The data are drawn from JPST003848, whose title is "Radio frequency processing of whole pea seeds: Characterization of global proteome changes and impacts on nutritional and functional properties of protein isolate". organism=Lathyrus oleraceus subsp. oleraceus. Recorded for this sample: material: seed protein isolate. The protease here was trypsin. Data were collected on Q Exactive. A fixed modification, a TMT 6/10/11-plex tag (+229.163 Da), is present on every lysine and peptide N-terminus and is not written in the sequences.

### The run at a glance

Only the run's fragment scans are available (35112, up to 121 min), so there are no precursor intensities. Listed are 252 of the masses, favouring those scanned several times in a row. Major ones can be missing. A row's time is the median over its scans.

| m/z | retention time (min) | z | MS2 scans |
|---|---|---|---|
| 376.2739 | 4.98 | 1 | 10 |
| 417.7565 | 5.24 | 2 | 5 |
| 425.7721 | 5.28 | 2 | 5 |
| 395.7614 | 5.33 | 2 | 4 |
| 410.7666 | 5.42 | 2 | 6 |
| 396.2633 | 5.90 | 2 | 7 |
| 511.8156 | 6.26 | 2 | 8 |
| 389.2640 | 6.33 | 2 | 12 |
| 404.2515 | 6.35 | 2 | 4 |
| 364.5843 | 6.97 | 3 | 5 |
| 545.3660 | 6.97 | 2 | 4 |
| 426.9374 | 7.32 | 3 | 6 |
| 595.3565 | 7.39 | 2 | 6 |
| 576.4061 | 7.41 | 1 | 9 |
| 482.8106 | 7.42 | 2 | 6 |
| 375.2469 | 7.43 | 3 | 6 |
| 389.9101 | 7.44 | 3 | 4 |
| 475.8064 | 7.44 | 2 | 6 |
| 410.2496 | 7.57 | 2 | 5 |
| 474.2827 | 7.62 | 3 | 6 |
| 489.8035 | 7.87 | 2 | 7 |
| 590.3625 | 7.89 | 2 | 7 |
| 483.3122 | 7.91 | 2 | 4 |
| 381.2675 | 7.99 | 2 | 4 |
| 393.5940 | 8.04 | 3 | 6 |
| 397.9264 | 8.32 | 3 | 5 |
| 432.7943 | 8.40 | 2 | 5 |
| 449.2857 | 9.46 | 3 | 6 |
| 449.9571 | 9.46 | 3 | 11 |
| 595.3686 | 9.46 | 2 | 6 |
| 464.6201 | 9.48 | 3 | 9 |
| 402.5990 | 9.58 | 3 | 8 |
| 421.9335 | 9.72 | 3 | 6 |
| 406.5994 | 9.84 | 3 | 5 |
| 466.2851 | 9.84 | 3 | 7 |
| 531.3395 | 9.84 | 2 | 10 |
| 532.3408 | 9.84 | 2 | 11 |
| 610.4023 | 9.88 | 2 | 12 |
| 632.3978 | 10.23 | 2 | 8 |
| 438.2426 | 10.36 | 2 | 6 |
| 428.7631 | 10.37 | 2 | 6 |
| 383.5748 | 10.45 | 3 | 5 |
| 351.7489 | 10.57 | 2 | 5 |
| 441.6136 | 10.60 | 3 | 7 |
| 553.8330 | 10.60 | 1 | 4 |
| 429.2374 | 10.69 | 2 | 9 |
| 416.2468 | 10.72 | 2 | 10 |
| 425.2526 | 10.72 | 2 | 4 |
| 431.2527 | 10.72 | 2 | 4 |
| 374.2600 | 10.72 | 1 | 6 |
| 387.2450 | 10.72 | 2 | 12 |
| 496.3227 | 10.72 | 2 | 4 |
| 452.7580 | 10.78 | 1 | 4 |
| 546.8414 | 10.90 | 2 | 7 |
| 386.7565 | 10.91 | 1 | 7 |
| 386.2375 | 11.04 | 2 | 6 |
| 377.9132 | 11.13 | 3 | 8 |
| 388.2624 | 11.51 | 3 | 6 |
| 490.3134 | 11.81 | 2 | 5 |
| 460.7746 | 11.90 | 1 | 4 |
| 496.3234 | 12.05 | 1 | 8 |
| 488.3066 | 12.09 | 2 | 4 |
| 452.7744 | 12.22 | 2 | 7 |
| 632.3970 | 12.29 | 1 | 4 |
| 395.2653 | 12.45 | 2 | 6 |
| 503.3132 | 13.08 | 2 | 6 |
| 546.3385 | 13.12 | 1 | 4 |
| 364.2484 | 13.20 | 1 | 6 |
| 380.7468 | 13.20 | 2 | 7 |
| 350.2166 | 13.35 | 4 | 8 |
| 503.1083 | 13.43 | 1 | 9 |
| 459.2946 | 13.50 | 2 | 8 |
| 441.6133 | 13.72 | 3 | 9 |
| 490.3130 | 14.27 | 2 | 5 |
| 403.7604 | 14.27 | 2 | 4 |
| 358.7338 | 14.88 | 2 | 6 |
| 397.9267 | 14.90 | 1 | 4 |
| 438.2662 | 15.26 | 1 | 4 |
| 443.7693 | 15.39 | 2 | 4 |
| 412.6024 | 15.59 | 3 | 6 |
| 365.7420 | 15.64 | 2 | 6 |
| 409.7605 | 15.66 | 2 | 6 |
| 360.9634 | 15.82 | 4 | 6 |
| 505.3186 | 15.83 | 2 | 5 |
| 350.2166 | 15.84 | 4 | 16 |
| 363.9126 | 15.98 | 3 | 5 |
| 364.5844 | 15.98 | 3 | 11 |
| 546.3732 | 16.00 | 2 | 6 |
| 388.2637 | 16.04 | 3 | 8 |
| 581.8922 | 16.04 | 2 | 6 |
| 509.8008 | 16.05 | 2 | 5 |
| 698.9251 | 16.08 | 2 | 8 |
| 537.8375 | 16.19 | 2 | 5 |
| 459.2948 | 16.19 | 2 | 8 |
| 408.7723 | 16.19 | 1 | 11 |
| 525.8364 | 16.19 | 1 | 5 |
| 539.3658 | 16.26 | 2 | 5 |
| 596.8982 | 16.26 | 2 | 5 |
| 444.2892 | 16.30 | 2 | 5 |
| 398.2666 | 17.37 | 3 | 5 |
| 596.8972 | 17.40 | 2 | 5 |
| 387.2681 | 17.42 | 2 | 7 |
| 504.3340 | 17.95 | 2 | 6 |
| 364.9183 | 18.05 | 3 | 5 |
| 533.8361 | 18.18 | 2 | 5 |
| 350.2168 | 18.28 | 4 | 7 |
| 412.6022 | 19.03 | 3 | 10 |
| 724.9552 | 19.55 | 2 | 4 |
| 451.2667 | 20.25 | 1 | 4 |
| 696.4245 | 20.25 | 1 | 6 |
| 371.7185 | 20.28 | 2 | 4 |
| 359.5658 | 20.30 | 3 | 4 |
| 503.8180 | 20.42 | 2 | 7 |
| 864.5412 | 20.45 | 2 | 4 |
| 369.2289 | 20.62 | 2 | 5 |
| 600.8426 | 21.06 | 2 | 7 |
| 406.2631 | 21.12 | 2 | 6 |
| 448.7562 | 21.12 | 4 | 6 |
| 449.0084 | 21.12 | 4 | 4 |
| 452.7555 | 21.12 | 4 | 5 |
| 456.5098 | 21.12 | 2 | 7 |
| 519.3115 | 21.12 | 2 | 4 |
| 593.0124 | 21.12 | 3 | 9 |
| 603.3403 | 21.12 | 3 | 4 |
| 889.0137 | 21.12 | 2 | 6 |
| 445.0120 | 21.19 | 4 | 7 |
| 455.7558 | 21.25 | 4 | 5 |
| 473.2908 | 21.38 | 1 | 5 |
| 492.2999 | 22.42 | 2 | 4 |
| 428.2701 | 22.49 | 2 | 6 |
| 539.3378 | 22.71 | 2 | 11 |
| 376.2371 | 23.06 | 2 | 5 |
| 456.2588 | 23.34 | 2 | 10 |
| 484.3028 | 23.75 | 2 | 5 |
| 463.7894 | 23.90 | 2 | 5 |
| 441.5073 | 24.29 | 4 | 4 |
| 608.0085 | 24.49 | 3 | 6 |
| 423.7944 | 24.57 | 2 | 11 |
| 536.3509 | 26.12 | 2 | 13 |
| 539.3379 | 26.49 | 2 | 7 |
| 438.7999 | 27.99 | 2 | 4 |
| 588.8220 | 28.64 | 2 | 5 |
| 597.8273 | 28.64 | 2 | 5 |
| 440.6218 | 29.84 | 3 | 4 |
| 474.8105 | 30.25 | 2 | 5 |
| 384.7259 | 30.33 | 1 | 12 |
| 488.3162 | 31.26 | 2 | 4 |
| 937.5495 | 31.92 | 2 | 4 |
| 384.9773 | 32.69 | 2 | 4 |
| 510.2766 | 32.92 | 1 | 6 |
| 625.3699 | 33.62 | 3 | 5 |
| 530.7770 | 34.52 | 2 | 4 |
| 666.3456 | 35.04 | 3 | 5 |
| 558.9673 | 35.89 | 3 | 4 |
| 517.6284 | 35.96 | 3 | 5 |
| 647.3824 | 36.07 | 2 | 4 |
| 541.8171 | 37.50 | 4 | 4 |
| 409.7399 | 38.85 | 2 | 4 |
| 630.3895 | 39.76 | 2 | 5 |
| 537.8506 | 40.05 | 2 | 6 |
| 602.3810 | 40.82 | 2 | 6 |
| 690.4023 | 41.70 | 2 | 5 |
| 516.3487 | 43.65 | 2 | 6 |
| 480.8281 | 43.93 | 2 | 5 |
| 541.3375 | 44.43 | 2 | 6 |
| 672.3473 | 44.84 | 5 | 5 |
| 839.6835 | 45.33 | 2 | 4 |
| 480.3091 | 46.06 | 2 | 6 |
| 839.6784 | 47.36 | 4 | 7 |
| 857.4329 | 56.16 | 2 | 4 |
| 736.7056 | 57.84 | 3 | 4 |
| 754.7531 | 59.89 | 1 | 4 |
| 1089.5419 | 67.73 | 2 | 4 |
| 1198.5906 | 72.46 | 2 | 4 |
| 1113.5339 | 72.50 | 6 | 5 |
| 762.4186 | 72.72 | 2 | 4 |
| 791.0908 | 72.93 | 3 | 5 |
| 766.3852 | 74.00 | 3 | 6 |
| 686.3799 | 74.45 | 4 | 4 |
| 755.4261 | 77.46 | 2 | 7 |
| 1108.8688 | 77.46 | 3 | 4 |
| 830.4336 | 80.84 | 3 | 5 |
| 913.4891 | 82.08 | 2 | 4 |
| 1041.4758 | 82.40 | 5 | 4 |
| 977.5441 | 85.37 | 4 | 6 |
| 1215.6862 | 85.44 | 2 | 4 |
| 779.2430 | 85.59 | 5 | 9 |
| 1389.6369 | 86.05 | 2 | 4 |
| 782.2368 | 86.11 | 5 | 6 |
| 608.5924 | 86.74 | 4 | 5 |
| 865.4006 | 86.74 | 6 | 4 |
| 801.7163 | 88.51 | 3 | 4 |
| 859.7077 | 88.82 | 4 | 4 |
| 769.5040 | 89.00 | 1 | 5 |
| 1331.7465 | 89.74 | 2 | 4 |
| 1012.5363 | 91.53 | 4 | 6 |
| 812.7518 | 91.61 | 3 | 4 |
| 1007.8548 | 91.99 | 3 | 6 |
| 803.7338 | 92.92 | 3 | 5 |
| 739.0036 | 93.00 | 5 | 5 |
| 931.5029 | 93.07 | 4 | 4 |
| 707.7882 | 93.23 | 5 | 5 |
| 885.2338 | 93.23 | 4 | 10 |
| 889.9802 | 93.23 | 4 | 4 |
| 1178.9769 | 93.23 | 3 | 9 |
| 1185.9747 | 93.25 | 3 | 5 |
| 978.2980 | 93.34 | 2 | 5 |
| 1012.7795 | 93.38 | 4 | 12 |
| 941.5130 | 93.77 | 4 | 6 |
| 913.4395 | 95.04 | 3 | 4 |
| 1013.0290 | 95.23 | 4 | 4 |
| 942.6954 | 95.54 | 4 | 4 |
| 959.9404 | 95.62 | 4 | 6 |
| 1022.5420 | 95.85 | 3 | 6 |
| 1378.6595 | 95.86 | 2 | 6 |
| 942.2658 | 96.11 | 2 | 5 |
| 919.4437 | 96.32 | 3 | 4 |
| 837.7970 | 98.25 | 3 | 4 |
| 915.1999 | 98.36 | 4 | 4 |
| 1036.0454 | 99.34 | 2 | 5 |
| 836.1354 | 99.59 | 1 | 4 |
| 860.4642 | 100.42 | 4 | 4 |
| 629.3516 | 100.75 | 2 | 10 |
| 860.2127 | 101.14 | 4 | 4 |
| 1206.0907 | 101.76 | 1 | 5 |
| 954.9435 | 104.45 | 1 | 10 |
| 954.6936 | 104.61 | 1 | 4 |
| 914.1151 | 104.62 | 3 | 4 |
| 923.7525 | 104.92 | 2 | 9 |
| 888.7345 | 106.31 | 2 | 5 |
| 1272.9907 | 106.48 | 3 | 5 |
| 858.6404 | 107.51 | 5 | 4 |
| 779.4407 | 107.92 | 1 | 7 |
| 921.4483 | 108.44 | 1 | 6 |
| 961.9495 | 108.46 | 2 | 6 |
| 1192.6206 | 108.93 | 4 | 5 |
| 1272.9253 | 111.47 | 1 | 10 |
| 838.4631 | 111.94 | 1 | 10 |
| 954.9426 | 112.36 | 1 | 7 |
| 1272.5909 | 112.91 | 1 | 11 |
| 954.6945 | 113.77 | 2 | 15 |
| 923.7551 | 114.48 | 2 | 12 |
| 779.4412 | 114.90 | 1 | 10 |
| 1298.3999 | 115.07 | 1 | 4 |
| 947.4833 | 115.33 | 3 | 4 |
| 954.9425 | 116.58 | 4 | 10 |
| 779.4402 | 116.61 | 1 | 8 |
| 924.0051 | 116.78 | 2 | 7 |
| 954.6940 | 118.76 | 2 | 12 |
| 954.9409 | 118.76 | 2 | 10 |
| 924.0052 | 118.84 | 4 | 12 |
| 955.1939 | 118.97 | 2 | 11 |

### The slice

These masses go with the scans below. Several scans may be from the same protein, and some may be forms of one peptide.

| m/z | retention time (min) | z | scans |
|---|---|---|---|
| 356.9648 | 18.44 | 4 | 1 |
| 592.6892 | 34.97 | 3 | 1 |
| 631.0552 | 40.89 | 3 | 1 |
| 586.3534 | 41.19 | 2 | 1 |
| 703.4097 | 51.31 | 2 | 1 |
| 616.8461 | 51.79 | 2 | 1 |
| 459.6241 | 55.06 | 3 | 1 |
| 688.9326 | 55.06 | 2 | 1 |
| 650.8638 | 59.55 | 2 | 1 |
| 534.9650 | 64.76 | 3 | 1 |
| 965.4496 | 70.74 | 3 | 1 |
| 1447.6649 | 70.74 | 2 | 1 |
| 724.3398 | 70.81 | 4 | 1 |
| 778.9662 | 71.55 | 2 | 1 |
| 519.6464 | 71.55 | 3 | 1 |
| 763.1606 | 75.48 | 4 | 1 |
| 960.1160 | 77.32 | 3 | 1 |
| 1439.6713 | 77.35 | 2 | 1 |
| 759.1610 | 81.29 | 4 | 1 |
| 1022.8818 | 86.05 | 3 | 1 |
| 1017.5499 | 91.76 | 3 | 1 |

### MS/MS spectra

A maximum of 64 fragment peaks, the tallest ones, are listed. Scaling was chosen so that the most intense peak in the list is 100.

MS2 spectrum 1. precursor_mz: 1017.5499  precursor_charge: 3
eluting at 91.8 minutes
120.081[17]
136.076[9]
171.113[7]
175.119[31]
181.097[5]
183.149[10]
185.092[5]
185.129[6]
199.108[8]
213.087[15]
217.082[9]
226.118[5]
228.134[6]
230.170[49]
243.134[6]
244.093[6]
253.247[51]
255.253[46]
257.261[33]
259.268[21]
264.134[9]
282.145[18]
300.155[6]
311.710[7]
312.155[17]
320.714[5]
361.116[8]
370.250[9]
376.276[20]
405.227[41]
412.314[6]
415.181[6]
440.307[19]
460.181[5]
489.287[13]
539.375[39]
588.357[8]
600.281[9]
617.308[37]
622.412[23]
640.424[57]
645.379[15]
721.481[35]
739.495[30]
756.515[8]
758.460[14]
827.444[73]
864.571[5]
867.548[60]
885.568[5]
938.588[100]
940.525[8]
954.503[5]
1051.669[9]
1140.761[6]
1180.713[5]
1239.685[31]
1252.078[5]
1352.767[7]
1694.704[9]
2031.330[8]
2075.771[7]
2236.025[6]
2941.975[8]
Peak assignments:
mz,ion
938.588,b7
827.444,y7
867.548,b6
640.424,b4
230.170,cleaved tag
405.227,y3
539.375,b3
617.308,y5
721.481,b5-H2O
175.119,y1
1239.685,y11
739.495,b5
622.412,b4-H2O
440.307,b2
312.155,internal PDV
213.087,internal PD
217.082,internal TD
1051.669,b8
600.281,y5-NH3
199.108,internal TP
940.525,y8
171.113,internal TP-CO
1352.767,b11
185.129,internal AL
412.314,a2
300.155,y5-H2O^2+
415.181,internal LEGD
243.134,internal LE
244.093,internal GDA
228.134,internal VQ
1180.713,b9
185.092,internal PD-CO
181.097,internal TP-H2O
Candidate sequences:
1. PLVTVQALEGDAATDTPTTLPIPDVMR [near certain]

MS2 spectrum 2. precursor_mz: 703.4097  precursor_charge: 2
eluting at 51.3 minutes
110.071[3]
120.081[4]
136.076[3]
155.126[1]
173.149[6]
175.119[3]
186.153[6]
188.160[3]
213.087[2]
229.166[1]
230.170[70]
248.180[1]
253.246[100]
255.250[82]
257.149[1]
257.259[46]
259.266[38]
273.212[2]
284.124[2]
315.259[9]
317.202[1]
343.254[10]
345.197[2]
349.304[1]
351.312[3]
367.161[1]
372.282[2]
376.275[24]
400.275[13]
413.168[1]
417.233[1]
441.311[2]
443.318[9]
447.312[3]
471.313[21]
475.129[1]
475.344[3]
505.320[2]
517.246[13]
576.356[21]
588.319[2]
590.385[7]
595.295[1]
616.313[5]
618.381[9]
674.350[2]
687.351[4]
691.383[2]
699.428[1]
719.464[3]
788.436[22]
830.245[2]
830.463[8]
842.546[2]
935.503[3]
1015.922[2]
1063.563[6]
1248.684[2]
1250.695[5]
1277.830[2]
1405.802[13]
Peak assignments:
mz,ion
230.170,cleaved tag
376.275,y1
788.436,y5
576.356,y3
471.313,b3
400.275,b2
1405.802,precursor
343.254,b1
315.259,a1
443.318,a3
618.381,b4
830.463,b6
590.385,a4
1063.563,y8
120.081,immonium F
935.503,y6
284.124,internal PDA
691.383,y4
505.320,y2
674.350,y4-NH3
372.282,a2
413.168,internal PDAE
Candidate sequences:
1. IGAFPDAEK [near certain]

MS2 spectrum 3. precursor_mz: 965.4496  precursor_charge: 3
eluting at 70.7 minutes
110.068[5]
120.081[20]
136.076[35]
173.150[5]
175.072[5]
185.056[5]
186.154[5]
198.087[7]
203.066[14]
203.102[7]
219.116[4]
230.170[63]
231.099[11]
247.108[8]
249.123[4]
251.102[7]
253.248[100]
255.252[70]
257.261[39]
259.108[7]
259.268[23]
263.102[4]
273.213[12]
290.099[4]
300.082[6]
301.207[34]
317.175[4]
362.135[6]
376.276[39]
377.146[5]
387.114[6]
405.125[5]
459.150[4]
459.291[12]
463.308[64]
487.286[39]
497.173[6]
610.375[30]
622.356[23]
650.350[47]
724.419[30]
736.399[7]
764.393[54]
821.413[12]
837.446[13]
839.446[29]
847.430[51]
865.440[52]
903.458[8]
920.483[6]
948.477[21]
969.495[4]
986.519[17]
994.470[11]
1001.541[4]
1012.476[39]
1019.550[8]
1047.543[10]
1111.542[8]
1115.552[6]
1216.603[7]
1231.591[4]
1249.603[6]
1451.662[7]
Peak assignments:
mz,ion
463.308,y2
230.170,cleaved tag
764.393,b4
865.440,b5
847.430,b5-H2O
650.350,b3
487.286,b2
1012.476,b6
376.276,y1
136.076,immonium Y
301.207,b1
724.419,y4
610.375,y3
839.446,y5
622.356,a3
948.477,b6-CH4SO
120.081,immonium F
986.519,y6
203.066,internal SD
837.446,a5
459.291,a2
273.213,a1
231.099,internal TE
994.470,b6-H2O
1047.543,b7-CH4SO
1111.542,b7
736.399,a4
203.102,internal TE-CO
1216.603,y8
1451.662,b11-CH4SO
1249.603,b9-CH4SO
1115.552,y7
185.056,internal SD-H2O
405.125,internal SDSD
175.072,internal SD-CO
377.146,internal FDN
263.102,internal FD
290.099,internal SDS
969.495,y6-NH3
Candidate sequences:
1. AWYNTM[Oxidation]VSDSDYTEFDNFSK [near certain]

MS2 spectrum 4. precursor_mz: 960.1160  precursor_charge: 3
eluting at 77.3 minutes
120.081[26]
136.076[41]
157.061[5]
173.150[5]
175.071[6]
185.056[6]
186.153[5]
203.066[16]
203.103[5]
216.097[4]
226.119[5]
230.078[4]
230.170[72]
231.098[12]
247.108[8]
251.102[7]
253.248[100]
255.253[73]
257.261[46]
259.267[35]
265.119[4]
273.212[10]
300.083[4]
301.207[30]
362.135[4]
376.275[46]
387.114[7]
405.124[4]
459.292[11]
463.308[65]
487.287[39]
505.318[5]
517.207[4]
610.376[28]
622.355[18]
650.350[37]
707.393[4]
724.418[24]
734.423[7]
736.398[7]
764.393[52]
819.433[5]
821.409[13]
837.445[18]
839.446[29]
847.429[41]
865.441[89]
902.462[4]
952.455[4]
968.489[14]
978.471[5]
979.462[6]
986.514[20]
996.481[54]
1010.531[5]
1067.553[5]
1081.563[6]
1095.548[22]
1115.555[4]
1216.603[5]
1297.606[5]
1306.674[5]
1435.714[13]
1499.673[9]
Against scan 3, this peptide measures about 16.00 Da lighter. The peaks in common include scan 3's y1, y2, y3, y4, y5, y6, y7 and y8. Moved by the same mass: scan 3's b6 to 996.481, b7 to 1095.548.
Peak assignments:
mz,ion
865.441,b5
230.170,cleaved tag
463.308,y2
996.481,b6
764.393,b4
376.275,y1
136.076,immonium Y
847.429,b5-H2O
487.287,b2
650.350,b3
301.207,b1
839.446,y5
610.376,y3
120.081,immonium F
724.418,y4
1095.548,b7
986.514,y6
622.355,a3
837.445,a5
203.066,internal SD
968.489,a6
231.098,internal TE
459.292,a2
273.212,a1
1499.673,b11
247.108,internal YT-H2O
736.398,a4
185.056,internal SD-H2O
175.071,internal SD-CO
979.462,b6-NH3
1216.603,y8
203.103,internal TE-CO
1067.553,a7
1297.606,b9
978.471,b6-H2O
230.078,internal DN
405.124,internal SDSD
707.393,y4-NH3
216.097,internal NT
1115.555,y7
265.119,internal YT
Candidate sequences:
1. AWYNTMVSDSDYTEFDNFSK [near certain]

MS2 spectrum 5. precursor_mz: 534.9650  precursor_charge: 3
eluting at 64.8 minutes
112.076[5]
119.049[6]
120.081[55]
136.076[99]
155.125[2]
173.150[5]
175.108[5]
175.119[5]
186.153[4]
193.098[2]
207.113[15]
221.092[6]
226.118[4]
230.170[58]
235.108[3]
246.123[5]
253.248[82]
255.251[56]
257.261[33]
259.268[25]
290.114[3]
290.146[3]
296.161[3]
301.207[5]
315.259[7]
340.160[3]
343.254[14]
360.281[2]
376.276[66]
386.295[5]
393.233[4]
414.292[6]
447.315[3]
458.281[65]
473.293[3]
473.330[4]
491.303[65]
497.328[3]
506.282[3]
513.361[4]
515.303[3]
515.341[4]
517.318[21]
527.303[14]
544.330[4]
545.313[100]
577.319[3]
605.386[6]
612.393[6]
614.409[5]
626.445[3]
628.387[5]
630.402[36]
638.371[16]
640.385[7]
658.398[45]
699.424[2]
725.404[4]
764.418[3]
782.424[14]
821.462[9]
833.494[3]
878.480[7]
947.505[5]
Peak assignments:
mz,ion
545.313,b3
136.076,immonium Y
376.276,y1
458.281,b2
491.303,y2
230.170,cleaved tag
120.081,immonium F
658.398,b4
630.402,a4
517.318,a3
638.371,y3
207.113,internal SF-CO
527.303,b3-H2O
343.254,b1
782.424,y5
821.462,b5
878.480,b6
640.385,b4-H2O
315.259,a1
221.092,internal YG
947.505,b7-H2O
725.404,y4
235.108,internal SF
764.418,y5-H2O
473.293,y2-H2O
193.098,internal YG-CO
Candidate sequences:
1. LDSIYGSFDK [near certain]

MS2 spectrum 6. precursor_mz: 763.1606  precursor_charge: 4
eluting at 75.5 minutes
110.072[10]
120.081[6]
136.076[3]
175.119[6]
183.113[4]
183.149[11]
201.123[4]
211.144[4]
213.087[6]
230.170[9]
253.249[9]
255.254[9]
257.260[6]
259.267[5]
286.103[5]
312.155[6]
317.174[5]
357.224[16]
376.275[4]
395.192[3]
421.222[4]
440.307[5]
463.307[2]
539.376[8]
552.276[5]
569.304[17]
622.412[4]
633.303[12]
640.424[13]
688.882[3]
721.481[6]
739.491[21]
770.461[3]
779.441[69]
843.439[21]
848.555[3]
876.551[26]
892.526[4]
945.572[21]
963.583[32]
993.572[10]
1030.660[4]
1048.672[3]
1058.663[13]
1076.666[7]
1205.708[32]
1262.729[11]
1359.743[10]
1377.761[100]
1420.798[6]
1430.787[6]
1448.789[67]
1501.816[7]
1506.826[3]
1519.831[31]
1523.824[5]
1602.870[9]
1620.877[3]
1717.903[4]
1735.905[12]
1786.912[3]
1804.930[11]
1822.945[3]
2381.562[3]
Peak assignments:
mz,ion
1377.761,b11
779.441,y7-CH4SO
1448.789,b12
1205.708,b9
963.583,b7
1519.831,b13
876.551,b6
739.491,b5
945.572,b7-H2O
843.439,y7
569.304,y5-CH4SO
357.224,y3-CH4SO
640.424,b4
1058.663,b8-H2O
1735.905,b15
633.303,y5
1804.930,b16-H2O
1262.729,b10
183.149,internal LP-CO
993.572,y9-CH4SO
110.072,immonium H
1359.743,b11-H2O
230.170,cleaved tag
1602.870,b14-H2O
539.376,b3
1501.816,b13-H2O
1076.666,b8
1430.787,b12-H2O
312.155,internal PDV
213.087,internal PD
721.481,b5-H2O
1420.798,a12
175.119,y1
440.307,b2
622.412,b4-H2O
421.222,y3
1717.903,b15-H2O
183.113,internal VT-H2O
211.144,internal LP
201.123,internal VT
892.526,y8-CH4SO
848.555,a6
1048.672,a8
1620.877,b14
1822.945,b16
Candidate sequences:
1. PLVTVHSLEGDAATDSAVTLPIPDVM[Oxidation]R [near certain]

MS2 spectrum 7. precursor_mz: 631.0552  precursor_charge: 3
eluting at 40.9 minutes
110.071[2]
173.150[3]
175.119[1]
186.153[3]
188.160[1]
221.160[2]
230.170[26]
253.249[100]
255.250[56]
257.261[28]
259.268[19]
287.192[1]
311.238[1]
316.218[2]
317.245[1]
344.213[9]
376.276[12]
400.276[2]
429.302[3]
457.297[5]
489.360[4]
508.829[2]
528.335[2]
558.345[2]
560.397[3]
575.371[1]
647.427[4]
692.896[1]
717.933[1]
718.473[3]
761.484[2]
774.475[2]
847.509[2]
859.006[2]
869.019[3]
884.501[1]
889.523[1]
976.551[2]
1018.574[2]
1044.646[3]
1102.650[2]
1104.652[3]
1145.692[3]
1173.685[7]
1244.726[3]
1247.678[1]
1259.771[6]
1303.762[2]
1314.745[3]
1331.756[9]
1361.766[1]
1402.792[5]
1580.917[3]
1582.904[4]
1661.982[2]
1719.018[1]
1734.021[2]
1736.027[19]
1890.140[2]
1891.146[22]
Peak assignments:
mz,ion
230.170,cleaved tag
1891.146,precursor
376.276,y1
1331.756,b8
344.213,b1
1173.685,b6
1402.792,b9
457.297,b2
489.360,y2
647.427,y4
1145.692,a6
429.302,a2
718.473,y5
560.397,y3
1244.726,b7
1044.646,b5
558.345,b3
847.509,y6
316.218,a1
976.551,y7
774.475,y10^2+
1303.762,a8
717.933,y9^2+
692.896,b9-H2O^2+
Candidate sequences:
1. NITKEEASAIK [near certain]

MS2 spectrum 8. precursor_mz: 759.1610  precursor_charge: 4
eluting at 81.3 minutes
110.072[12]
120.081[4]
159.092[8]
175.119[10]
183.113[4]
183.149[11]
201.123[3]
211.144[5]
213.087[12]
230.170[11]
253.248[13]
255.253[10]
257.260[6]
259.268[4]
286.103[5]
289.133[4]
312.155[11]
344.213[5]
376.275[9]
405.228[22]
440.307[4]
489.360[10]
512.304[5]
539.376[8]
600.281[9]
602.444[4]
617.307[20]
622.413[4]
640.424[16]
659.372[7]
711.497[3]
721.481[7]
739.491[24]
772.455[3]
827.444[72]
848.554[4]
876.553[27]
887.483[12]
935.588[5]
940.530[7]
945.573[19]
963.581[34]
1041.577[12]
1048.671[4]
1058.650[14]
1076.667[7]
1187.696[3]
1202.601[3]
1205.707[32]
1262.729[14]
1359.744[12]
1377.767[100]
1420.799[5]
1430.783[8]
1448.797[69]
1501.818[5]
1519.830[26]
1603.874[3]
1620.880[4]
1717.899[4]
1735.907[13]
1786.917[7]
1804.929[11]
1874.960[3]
Compared with scan 6, this peptide measures about 16.00 Da lighter. Shared peaks include that scan's b9, b10, b11, b12, b13, b14, b15 and y1. Moved by the same mass: scan 6's y3 to 405.228, y5 to 617.307, y7 to 827.444.
Peak assignments:
mz,ion
1377.767,b11
827.444,y7
1448.797,b12
963.581,b7
1205.707,b9
876.553,b6
1519.830,b13
739.491,b5
405.228,y3
617.307,y5
945.573,b7-H2O
640.424,b4
1058.650,b8-H2O
1262.729,b10
1735.907,b15
1041.577,y9
110.072,immonium H
213.087,internal PD
1359.744,b11-H2O
312.155,internal PDV
230.170,cleaved tag
1804.929,b16-H2O
183.149,internal LP-CO
175.119,y1
600.281,y5-NH3
1430.783,b12-H2O
539.376,b3
1076.667,b8
721.481,b5-H2O
940.530,y8
1501.818,b13-H2O
1420.799,a12
935.588,a7
211.144,internal LP
1717.899,b15-H2O
183.113,internal VT-H2O
440.307,b2
1048.671,a8
1620.880,b14
622.413,b4-H2O
848.554,a6
289.133,y2-NH3
201.123,internal VT
711.497,a5
1187.696,b9-H2O
Candidate sequences:
1. PLVTVHSLEGDAATDSAVTLPIPDVMR [near certain]

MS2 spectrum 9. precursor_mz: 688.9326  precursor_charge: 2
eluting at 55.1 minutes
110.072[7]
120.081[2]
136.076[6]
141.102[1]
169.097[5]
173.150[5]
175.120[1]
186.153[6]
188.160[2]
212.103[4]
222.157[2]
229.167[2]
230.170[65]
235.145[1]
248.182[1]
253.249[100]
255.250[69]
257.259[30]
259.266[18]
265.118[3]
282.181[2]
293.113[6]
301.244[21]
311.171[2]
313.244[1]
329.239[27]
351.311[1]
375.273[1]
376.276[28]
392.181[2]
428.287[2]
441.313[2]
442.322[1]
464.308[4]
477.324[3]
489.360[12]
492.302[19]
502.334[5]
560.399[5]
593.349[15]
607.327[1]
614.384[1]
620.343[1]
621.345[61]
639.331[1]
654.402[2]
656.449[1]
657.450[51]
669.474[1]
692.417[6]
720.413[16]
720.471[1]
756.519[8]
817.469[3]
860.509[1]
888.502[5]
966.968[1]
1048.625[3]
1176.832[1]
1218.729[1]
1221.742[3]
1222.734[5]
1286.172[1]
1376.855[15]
Peak assignments:
mz,ion
230.170,cleaved tag
621.345,b3
657.450,y4
376.276,y1
329.239,b1
301.244,a1
492.302,b2
720.413,b4
1376.855,precursor
593.349,a3
489.360,y2
756.519,y5
293.113,internal YE
692.417,a4
136.076,immonium Y
560.399,y3
169.097,internal PA
888.502,b6
464.308,a2
1048.625,y7
265.118,internal YE-CO
817.469,b5
392.181,internal YEV
282.181,internal PAI
860.509,a6
141.102,internal PA-CO
Candidate sequences:
1. VYEVPAIK [near certain]

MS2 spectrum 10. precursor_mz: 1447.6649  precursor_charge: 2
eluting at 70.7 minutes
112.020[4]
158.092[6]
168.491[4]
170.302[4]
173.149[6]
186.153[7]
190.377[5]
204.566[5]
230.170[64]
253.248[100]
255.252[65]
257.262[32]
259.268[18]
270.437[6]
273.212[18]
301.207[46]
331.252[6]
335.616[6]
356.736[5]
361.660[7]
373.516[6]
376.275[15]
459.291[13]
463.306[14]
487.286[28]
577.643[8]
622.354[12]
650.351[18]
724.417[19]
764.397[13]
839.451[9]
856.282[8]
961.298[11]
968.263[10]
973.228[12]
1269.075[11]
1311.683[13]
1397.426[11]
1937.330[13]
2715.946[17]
The same neutral mass as scan 3, in a different charge state and at about the same time. The peaks in common include scan 3's b1, b2, b3, b4, y1, y2, y4 and y5.
Peak assignments:
mz,ion
230.170,cleaved tag
301.207,b1
487.286,b2
724.417,y4
273.212,a1
650.351,b3
376.275,y1
463.306,y2
459.291,a2
764.397,b4
622.354,a3
839.451,y5
Candidate sequences:
1. AWYNTM[Oxidation]VSDSDYTEFDNFSK [very likely]

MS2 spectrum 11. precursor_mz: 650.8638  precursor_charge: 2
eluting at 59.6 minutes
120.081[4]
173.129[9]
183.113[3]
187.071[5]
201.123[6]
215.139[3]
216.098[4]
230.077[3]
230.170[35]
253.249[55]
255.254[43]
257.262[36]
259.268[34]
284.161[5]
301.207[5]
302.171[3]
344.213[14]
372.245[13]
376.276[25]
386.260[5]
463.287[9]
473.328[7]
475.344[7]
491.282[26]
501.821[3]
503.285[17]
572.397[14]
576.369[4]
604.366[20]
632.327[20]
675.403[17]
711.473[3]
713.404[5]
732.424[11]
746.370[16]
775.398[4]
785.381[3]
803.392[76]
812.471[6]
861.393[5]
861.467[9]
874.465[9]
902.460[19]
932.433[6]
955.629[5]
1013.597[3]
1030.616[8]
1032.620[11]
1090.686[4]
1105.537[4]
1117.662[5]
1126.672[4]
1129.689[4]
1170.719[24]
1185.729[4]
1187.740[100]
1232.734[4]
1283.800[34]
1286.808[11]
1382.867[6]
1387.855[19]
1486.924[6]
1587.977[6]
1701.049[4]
Peak assignments: -
Candidate sequences: no confident match
Part of the spectrum fits: AAMENGVLTVTVPKEEVK (4+), giving b2 372.245, y1 376.276, y2 475.344, b3 503.285, b4 632.327, b5 746.370, b6 803.392, b7 902.460, y5 1090.686, y6 1187.740, y7 1286.808, y8 1387.855, y9 1486.924, y10 1587.977, y11 1701.049

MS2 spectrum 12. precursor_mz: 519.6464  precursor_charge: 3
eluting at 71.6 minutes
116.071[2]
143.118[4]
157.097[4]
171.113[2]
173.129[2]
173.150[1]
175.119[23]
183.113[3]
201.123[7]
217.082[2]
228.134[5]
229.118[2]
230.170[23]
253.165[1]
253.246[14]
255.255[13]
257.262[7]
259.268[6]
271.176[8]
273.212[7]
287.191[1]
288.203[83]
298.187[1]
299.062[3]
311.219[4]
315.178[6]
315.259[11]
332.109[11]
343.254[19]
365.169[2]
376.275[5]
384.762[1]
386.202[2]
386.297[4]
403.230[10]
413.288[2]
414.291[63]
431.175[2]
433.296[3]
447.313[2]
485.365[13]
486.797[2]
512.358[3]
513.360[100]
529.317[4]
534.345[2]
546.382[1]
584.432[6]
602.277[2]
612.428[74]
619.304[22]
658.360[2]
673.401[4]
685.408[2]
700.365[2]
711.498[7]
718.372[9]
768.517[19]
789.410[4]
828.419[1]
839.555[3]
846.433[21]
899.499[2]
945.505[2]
Peak assignments:
mz,ion
513.360,b3
288.203,y2
612.428,b4
414.291,b2
230.170,cleaved tag
175.119,y1
619.304,y5
846.433,y8
343.254,b1
768.517,b6
485.365,a3
315.259,a1
332.109,internal TDD
403.230,y3
718.372,y6
271.176,y2-NH3
711.498,b5
201.123,internal VT
584.432,a4
228.134,internal VGA
157.097,internal VG
386.297,a2
143.118,internal AV-CO
789.410,y7
839.555,b7
183.113,internal VT-H2O
173.129,internal VT-CO
217.082,internal TD
229.118,internal DI
945.505,y9
431.175,internal VTDD
602.277,y5-NH3
700.365,y6-H2O
386.202,y3-NH3
171.113,internal AV
828.419,y8-H2O
Candidate sequences:
1. IAVVVGAVTDDIR [near certain]

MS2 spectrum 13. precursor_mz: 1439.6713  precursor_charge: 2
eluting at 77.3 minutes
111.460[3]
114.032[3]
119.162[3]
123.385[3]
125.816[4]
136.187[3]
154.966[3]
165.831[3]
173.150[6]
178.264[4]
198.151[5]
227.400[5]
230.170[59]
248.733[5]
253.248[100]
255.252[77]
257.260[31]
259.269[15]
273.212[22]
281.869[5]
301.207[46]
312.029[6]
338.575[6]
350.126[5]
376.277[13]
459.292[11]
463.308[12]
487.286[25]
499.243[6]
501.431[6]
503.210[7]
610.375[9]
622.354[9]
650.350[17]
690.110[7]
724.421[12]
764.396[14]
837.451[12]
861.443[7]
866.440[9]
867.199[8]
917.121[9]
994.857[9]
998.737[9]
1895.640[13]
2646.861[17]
The same neutral mass as scan 4, in a different charge state and at about the same time. Shared peaks include scan 4's b1, b2, b3, b4, y1, y2, y3 and y4.
Peak assignments:
mz,ion
230.170,cleaved tag
301.207,b1
487.286,b2
273.212,a1
650.350,b3
764.396,b4
376.277,y1
463.308,y2
724.421,y4
459.292,a2
622.354,a3
610.375,y3
Candidate sequences:
1. AWYNTMVSDSDYTEFDNFSK [very likely]

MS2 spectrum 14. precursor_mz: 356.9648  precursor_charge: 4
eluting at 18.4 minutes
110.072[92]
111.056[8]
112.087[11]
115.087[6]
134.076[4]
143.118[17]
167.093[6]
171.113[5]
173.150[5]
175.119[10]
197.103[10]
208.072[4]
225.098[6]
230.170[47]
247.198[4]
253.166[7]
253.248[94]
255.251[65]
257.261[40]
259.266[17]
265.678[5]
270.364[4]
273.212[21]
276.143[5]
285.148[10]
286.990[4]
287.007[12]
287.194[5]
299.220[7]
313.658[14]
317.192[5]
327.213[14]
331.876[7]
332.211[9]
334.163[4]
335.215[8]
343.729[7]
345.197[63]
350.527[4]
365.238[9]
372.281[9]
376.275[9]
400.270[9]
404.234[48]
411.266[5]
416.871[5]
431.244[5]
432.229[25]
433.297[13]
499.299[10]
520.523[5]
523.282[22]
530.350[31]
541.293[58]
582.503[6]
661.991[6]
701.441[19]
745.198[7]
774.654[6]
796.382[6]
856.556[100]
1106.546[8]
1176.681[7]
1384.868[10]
Peak assignments:
mz,ion
856.556,y6
110.072,immonium H
345.197,b1
541.293,a3
404.234,a2
230.170,cleaved tag
530.350,y3
432.229,b2
143.118,internal GI-CO
313.658,b4^2+
327.213,internal GIR
433.297,y2
112.087,immonium R-NH3
197.103,internal SH-CO
285.148,b3^2+
400.270,y5^2+
376.275,y1
335.215,y4-NH3^2+
343.729,y4^2+
331.876,y7^3+
225.098,internal SH
171.113,internal GI
265.678,y3^2+
276.143,b3-H2O^2+
350.527,b8^3+
Candidate sequences:
1. DSHGIRPGK [near certain]

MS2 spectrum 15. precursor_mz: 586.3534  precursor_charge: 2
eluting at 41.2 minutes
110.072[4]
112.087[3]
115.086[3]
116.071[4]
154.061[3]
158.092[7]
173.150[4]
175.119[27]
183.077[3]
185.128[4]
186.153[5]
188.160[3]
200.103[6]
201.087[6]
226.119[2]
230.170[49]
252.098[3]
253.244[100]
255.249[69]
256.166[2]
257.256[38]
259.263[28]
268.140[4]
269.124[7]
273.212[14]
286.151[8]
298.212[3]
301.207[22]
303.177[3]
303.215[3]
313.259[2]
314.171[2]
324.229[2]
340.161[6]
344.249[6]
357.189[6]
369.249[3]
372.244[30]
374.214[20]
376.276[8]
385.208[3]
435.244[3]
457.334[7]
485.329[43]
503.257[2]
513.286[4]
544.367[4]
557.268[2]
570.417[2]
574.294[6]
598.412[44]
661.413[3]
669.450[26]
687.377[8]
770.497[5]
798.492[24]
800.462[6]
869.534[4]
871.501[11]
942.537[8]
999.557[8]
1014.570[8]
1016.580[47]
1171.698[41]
Peak assignments:
mz,ion
230.170,cleaved tag
598.412,b4
485.329,b3
1171.698,precursor
372.244,b2
175.119,y1
669.450,b5
798.492,b6
301.207,b1
374.214,y3
273.212,a1
871.501,y8
286.151,y2-NH3
687.377,y6
158.092,y1-NH3
457.334,a3
344.249,a2
800.462,y7
574.294,y5
357.189,y3-NH3
770.497,a6
869.534,b7
298.212,internal ALL
112.087,immonium R-NH3
303.177,y2
369.249,internal ALLA
385.208,internal LAEA
570.417,a4
314.171,internal LAE
503.257,y4
557.268,y5-NH3
Candidate sequences:
1. AALLAEAQR [near certain]

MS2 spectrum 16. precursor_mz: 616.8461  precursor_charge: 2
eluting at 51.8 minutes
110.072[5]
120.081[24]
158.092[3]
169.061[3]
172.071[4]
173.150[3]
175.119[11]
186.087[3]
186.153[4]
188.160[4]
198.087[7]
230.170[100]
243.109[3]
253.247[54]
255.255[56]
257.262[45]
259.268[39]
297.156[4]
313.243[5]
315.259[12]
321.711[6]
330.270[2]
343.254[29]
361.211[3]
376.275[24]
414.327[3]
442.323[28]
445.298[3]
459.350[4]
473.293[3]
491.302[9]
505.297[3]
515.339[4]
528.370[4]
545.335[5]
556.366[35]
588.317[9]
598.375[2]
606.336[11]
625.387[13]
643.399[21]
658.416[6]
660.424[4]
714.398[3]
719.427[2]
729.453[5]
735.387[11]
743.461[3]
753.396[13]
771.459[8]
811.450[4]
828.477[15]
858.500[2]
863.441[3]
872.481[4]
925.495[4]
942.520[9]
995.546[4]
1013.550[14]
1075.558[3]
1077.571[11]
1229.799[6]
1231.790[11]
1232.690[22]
Peak assignments:
mz,ion
230.170,cleaved tag
1232.690,precursor
175.119,y1
658.416,b4
729.453,b5
545.335,b3
872.481,y8
361.211,b1
158.092,y1-NH3
858.500,b6
Candidate sequences:
1. MALLAEAER [very likely]

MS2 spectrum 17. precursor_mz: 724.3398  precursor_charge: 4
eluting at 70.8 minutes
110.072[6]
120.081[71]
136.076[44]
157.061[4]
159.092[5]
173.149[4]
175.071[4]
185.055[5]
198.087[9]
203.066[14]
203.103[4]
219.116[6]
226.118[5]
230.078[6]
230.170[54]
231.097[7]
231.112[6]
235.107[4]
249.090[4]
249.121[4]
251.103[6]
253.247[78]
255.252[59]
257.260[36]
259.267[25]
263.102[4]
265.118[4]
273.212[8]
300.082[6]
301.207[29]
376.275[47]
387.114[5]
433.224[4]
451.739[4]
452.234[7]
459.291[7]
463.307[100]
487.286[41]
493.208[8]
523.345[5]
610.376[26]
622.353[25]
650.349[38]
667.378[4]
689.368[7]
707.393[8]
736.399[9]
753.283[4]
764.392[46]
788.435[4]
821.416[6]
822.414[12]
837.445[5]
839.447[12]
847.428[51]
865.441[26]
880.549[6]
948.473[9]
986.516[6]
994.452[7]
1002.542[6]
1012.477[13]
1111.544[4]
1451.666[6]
Same neutral mass as scan 3, at another charge and at about the same time. The peaks in common include scan 3's b5, b6, b7, y1, y2, y3, y5 and y6.
Peak assignments:
mz,ion
463.307,y2
120.081,immonium F
230.170,cleaved tag
847.428,b5-H2O
376.275,y1
764.392,b4
136.076,immonium Y
487.286,b2
650.349,b3
301.207,b1
610.376,y3
865.441,b5
622.353,a3
203.066,internal SD
1012.477,b6
839.447,y5
822.414,y5-NH3
948.473,b6-CH4SO
736.399,a4
273.212,a1
707.393,y4-NH3
231.097,internal TE
459.291,a2
986.516,y6
230.078,internal DN
1451.666,b11-CH4SO
185.055,internal SD-H2O
837.445,a5
159.092,immonium W
263.102,internal FD
175.071,internal SD-CO
203.103,internal TE-CO
265.118,internal YT
249.090,internal TM[Oxidation]
1111.544,b7
235.107,internal FS
Candidate sequences:
1. AWYNTM[Oxidation]VSDSDYTEFDNFSK [near certain]

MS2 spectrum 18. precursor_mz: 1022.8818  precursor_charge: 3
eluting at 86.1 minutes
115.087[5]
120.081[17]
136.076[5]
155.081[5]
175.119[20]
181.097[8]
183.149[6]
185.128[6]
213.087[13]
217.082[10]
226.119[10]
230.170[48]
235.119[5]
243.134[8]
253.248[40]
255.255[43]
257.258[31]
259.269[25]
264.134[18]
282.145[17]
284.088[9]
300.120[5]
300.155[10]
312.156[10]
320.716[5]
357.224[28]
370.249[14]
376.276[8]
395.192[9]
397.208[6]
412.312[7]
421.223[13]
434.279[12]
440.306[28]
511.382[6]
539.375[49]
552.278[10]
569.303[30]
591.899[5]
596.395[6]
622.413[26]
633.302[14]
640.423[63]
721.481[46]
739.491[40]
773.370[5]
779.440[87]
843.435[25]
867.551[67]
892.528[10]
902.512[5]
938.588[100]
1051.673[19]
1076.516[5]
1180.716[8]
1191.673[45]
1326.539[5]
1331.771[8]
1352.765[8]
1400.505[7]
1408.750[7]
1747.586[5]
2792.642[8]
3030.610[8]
Against scan 1, this peptide measures about 16.00 Da heavier. Recurring here: scan 1's b4, b5, b6, b7, b8, b9, b11 and y1. Moved by the same mass: that scan's y3 to 421.223, y5 to 633.302, y7 to 843.435.
Peak assignments:
mz,ion
938.588,b7
779.440,y7-CH4SO
867.551,b6
640.423,b4
539.375,b3
230.170,cleaved tag
721.481,b5-H2O
1191.673,y11-CH4SO
739.491,b5
569.303,y5-CH4SO
357.224,y3-CH4SO
440.306,b2
622.413,b4-H2O
843.435,y7
175.119,y1
1051.673,b8
282.145,internal LEG-H2O
633.302,y5
213.087,internal PD
421.223,y3
217.082,internal TD
300.155,internal LEG
312.156,internal PDV
892.528,y8-CH4SO
1180.716,b9
243.134,internal LE
1352.765,b11
412.312,a2
185.128,internal AL
511.382,a3
Candidate sequences:
1. PLVTVQALEGDAATDTPTTLPIPDVM[Oxidation]R [near certain]

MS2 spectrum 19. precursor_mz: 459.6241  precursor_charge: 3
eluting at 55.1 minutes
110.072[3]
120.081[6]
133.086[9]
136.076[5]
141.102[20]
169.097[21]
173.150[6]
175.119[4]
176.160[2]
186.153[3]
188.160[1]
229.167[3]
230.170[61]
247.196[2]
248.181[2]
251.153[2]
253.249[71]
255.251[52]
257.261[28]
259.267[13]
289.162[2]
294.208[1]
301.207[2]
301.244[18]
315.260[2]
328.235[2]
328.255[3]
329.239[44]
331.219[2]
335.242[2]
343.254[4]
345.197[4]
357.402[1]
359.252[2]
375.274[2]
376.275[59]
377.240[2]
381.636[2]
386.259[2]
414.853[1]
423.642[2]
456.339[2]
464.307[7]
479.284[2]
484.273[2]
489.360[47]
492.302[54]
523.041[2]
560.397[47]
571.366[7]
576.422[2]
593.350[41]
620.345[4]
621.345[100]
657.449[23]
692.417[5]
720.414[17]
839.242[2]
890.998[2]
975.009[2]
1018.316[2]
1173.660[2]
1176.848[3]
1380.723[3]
Same neutral mass as scan 9, in a different charge state and at about the same time. Recurring here: scan 9's b1, b2, b3, b4, y1, y2, y3 and y4.
Peak assignments:
mz,ion
621.345,b3
230.170,cleaved tag
376.275,y1
492.302,b2
560.397,y3
489.360,y2
329.239,b1
593.350,a3
657.449,y4
169.097,internal PA
141.102,internal PA-CO
301.244,a1
720.414,b4
464.307,a2
136.076,immonium Y
692.417,a4
359.252,y1-NH3
Candidate sequences:
1. VYEVPAIK [near certain]

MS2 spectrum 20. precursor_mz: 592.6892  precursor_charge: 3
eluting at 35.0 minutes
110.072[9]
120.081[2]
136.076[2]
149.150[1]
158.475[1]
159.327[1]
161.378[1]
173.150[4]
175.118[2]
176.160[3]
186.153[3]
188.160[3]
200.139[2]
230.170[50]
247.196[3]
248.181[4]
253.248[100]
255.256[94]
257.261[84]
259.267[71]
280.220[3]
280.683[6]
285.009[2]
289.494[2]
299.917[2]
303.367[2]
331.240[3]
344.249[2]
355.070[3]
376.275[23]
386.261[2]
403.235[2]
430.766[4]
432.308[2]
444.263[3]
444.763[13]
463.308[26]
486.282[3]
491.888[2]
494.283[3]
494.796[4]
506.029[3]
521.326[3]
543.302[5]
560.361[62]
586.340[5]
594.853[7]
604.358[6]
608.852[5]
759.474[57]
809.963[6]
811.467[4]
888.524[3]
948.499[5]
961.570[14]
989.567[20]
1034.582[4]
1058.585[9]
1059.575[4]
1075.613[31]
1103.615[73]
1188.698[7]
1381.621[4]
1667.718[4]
Peak assignments:
mz,ion
1103.615,b6
560.361,y3
759.474,b3
230.170,cleaved tag
1075.613,a6
463.308,y2
376.275,y1
989.567,b5
961.570,a5
444.763,b4^2+
280.683,y3^2+
608.852,b7^2+
543.302,b6-H2O^2+
888.524,b4
486.282,b5-H2O^2+
Candidate sequences:
1. KGDETNLPSK [near certain]

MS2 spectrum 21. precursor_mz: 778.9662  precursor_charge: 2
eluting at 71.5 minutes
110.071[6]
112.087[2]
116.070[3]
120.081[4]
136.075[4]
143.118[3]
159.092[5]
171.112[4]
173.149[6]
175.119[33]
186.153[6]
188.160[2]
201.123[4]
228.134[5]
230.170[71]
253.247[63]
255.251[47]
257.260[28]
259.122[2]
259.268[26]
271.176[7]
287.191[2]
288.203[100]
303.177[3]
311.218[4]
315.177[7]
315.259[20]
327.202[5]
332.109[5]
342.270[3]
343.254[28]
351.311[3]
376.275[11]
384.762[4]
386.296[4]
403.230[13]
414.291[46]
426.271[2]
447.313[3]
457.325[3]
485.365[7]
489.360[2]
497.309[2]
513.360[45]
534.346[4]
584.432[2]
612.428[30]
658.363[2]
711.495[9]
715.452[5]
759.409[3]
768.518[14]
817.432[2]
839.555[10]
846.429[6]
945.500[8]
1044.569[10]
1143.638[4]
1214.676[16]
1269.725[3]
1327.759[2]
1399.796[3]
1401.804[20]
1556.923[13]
The same neutral mass as scan 12, in a different charge state and at about the same time. Recurring here: that scan's b5, b6, b7, y1, y2, y3, y8 and y9.
Peak assignments:
mz,ion
288.203,y2
230.170,cleaved tag
414.291,b2
513.360,b3
175.119,y1
612.428,b4
343.254,b1
315.259,a1
1214.676,y12
768.518,b6
403.230,y3
1556.923,precursor
1044.569,y10
839.555,b7
711.495,b5
945.500,y9
271.176,y2-NH3
485.365,a3
846.429,y8
332.109,internal TDD
228.134,internal VGA
327.202,internal VVGA
386.296,a2
171.112,internal AV
201.123,internal VT
1143.638,y11
1269.725,b11
143.118,internal AV-CO
112.087,immonium R-NH3
584.432,a4
Candidate sequences:
1. IAVVVGAVTDDIR [near certain]

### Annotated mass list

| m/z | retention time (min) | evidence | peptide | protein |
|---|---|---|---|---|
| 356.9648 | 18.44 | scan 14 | DSHGIRPGK | 60S ribosomal protein L4 (A0A9D4W4E5) (or a close relative) |
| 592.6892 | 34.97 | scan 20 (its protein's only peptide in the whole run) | KGDETNLPSK | DEK-C domain-containing protein (A0A9D4WU77) (rests on one peptide) |
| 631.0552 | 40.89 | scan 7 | NITKEEASAIK | 60S ribosomal protein L4 (A0A9D4W4E5) |
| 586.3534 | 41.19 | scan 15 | AALLAEAQR | a variant or close relative of 60S ribosomal protein L4 (A0A9D4W4E5) |
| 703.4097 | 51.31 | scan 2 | IGAFPDAEK | 60S ribosomal protein L4 (A0A9D4W4E5) |
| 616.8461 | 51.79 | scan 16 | MALLAEAER | 60S ribosomal protein L4 (A0A9D4W4E5) |
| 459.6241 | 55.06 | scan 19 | VYEVPAIK | 60S ribosomal protein L18, variant 2 (A0A9D4XTS9) |
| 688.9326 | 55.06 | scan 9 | VYEVPAIK | 60S ribosomal protein L18, variant 2 (A0A9D4XTS9) |
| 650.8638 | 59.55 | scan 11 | unknown | - |
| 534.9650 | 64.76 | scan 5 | LDSIYGSFDK | 60S ribosomal protein L4 (A0A9D4W4E5) |
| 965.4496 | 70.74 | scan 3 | AWYNTM[Oxidation]VSDSDYTEFDNFSK | 60S ribosomal protein L4 (A0A9D4W4E5) |
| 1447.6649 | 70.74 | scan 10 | AWYNTM[Oxidation]VSDSDYTEFDNFSK | 60S ribosomal protein L4 (A0A9D4W4E5) |
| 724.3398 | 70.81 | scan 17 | AWYNTM[Oxidation]VSDSDYTEFDNFSK | 60S ribosomal protein L4 (A0A9D4W4E5) |
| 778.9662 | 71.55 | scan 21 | IAVVVGAVTDDIR | 60S ribosomal protein L18, variant 2 (A0A9D4XTS9) |
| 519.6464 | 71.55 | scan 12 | IAVVVGAVTDDIR | 60S ribosomal protein L18, variant 2 (A0A9D4XTS9) |
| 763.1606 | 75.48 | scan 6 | PLVTVHSLEGDAATDSAVTLPIPDVM[Oxidation]R | 60S ribosomal protein L4 (A0A9D4W4E5) |
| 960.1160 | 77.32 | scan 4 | AWYNTMVSDSDYTEFDNFSK | 60S ribosomal protein L4 (A0A9D4W4E5) |
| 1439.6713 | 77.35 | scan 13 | AWYNTMVSDSDYTEFDNFSK | 60S ribosomal protein L4 (A0A9D4W4E5) |
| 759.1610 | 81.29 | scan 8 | PLVTVHSLEGDAATDSAVTLPIPDVMR | 60S ribosomal protein L4 (A0A9D4W4E5) |
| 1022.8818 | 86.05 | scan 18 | PLVTVQALEGDAATDTPTTLPIPDVM[Oxidation]R | a variant or close relative of 60S ribosomal protein L4 (A0A9D4W4E5) |
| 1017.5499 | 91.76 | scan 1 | PLVTVQALEGDAATDTPTTLPIPDVMR | a variant or close relative of 60S ribosomal protein L4 (A0A9D4W4E5) |

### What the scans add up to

- Scans 1, 2, 3, 4, 5, 6, 7, 8, 10, 13, 14, 15, 16, 17 and 18: 9 peptides of 60S ribosomal protein L4 (KIW84_061902, A0A9D4W4E5) or of its close relatives.
- Scans 9, 12, 19 and 21: 2 peptides of 60S ribosomal protein L18, variant 2 (KIW84_030969, A0A9D4XTS9). These scans cover residues 78-98 of its 187 residues.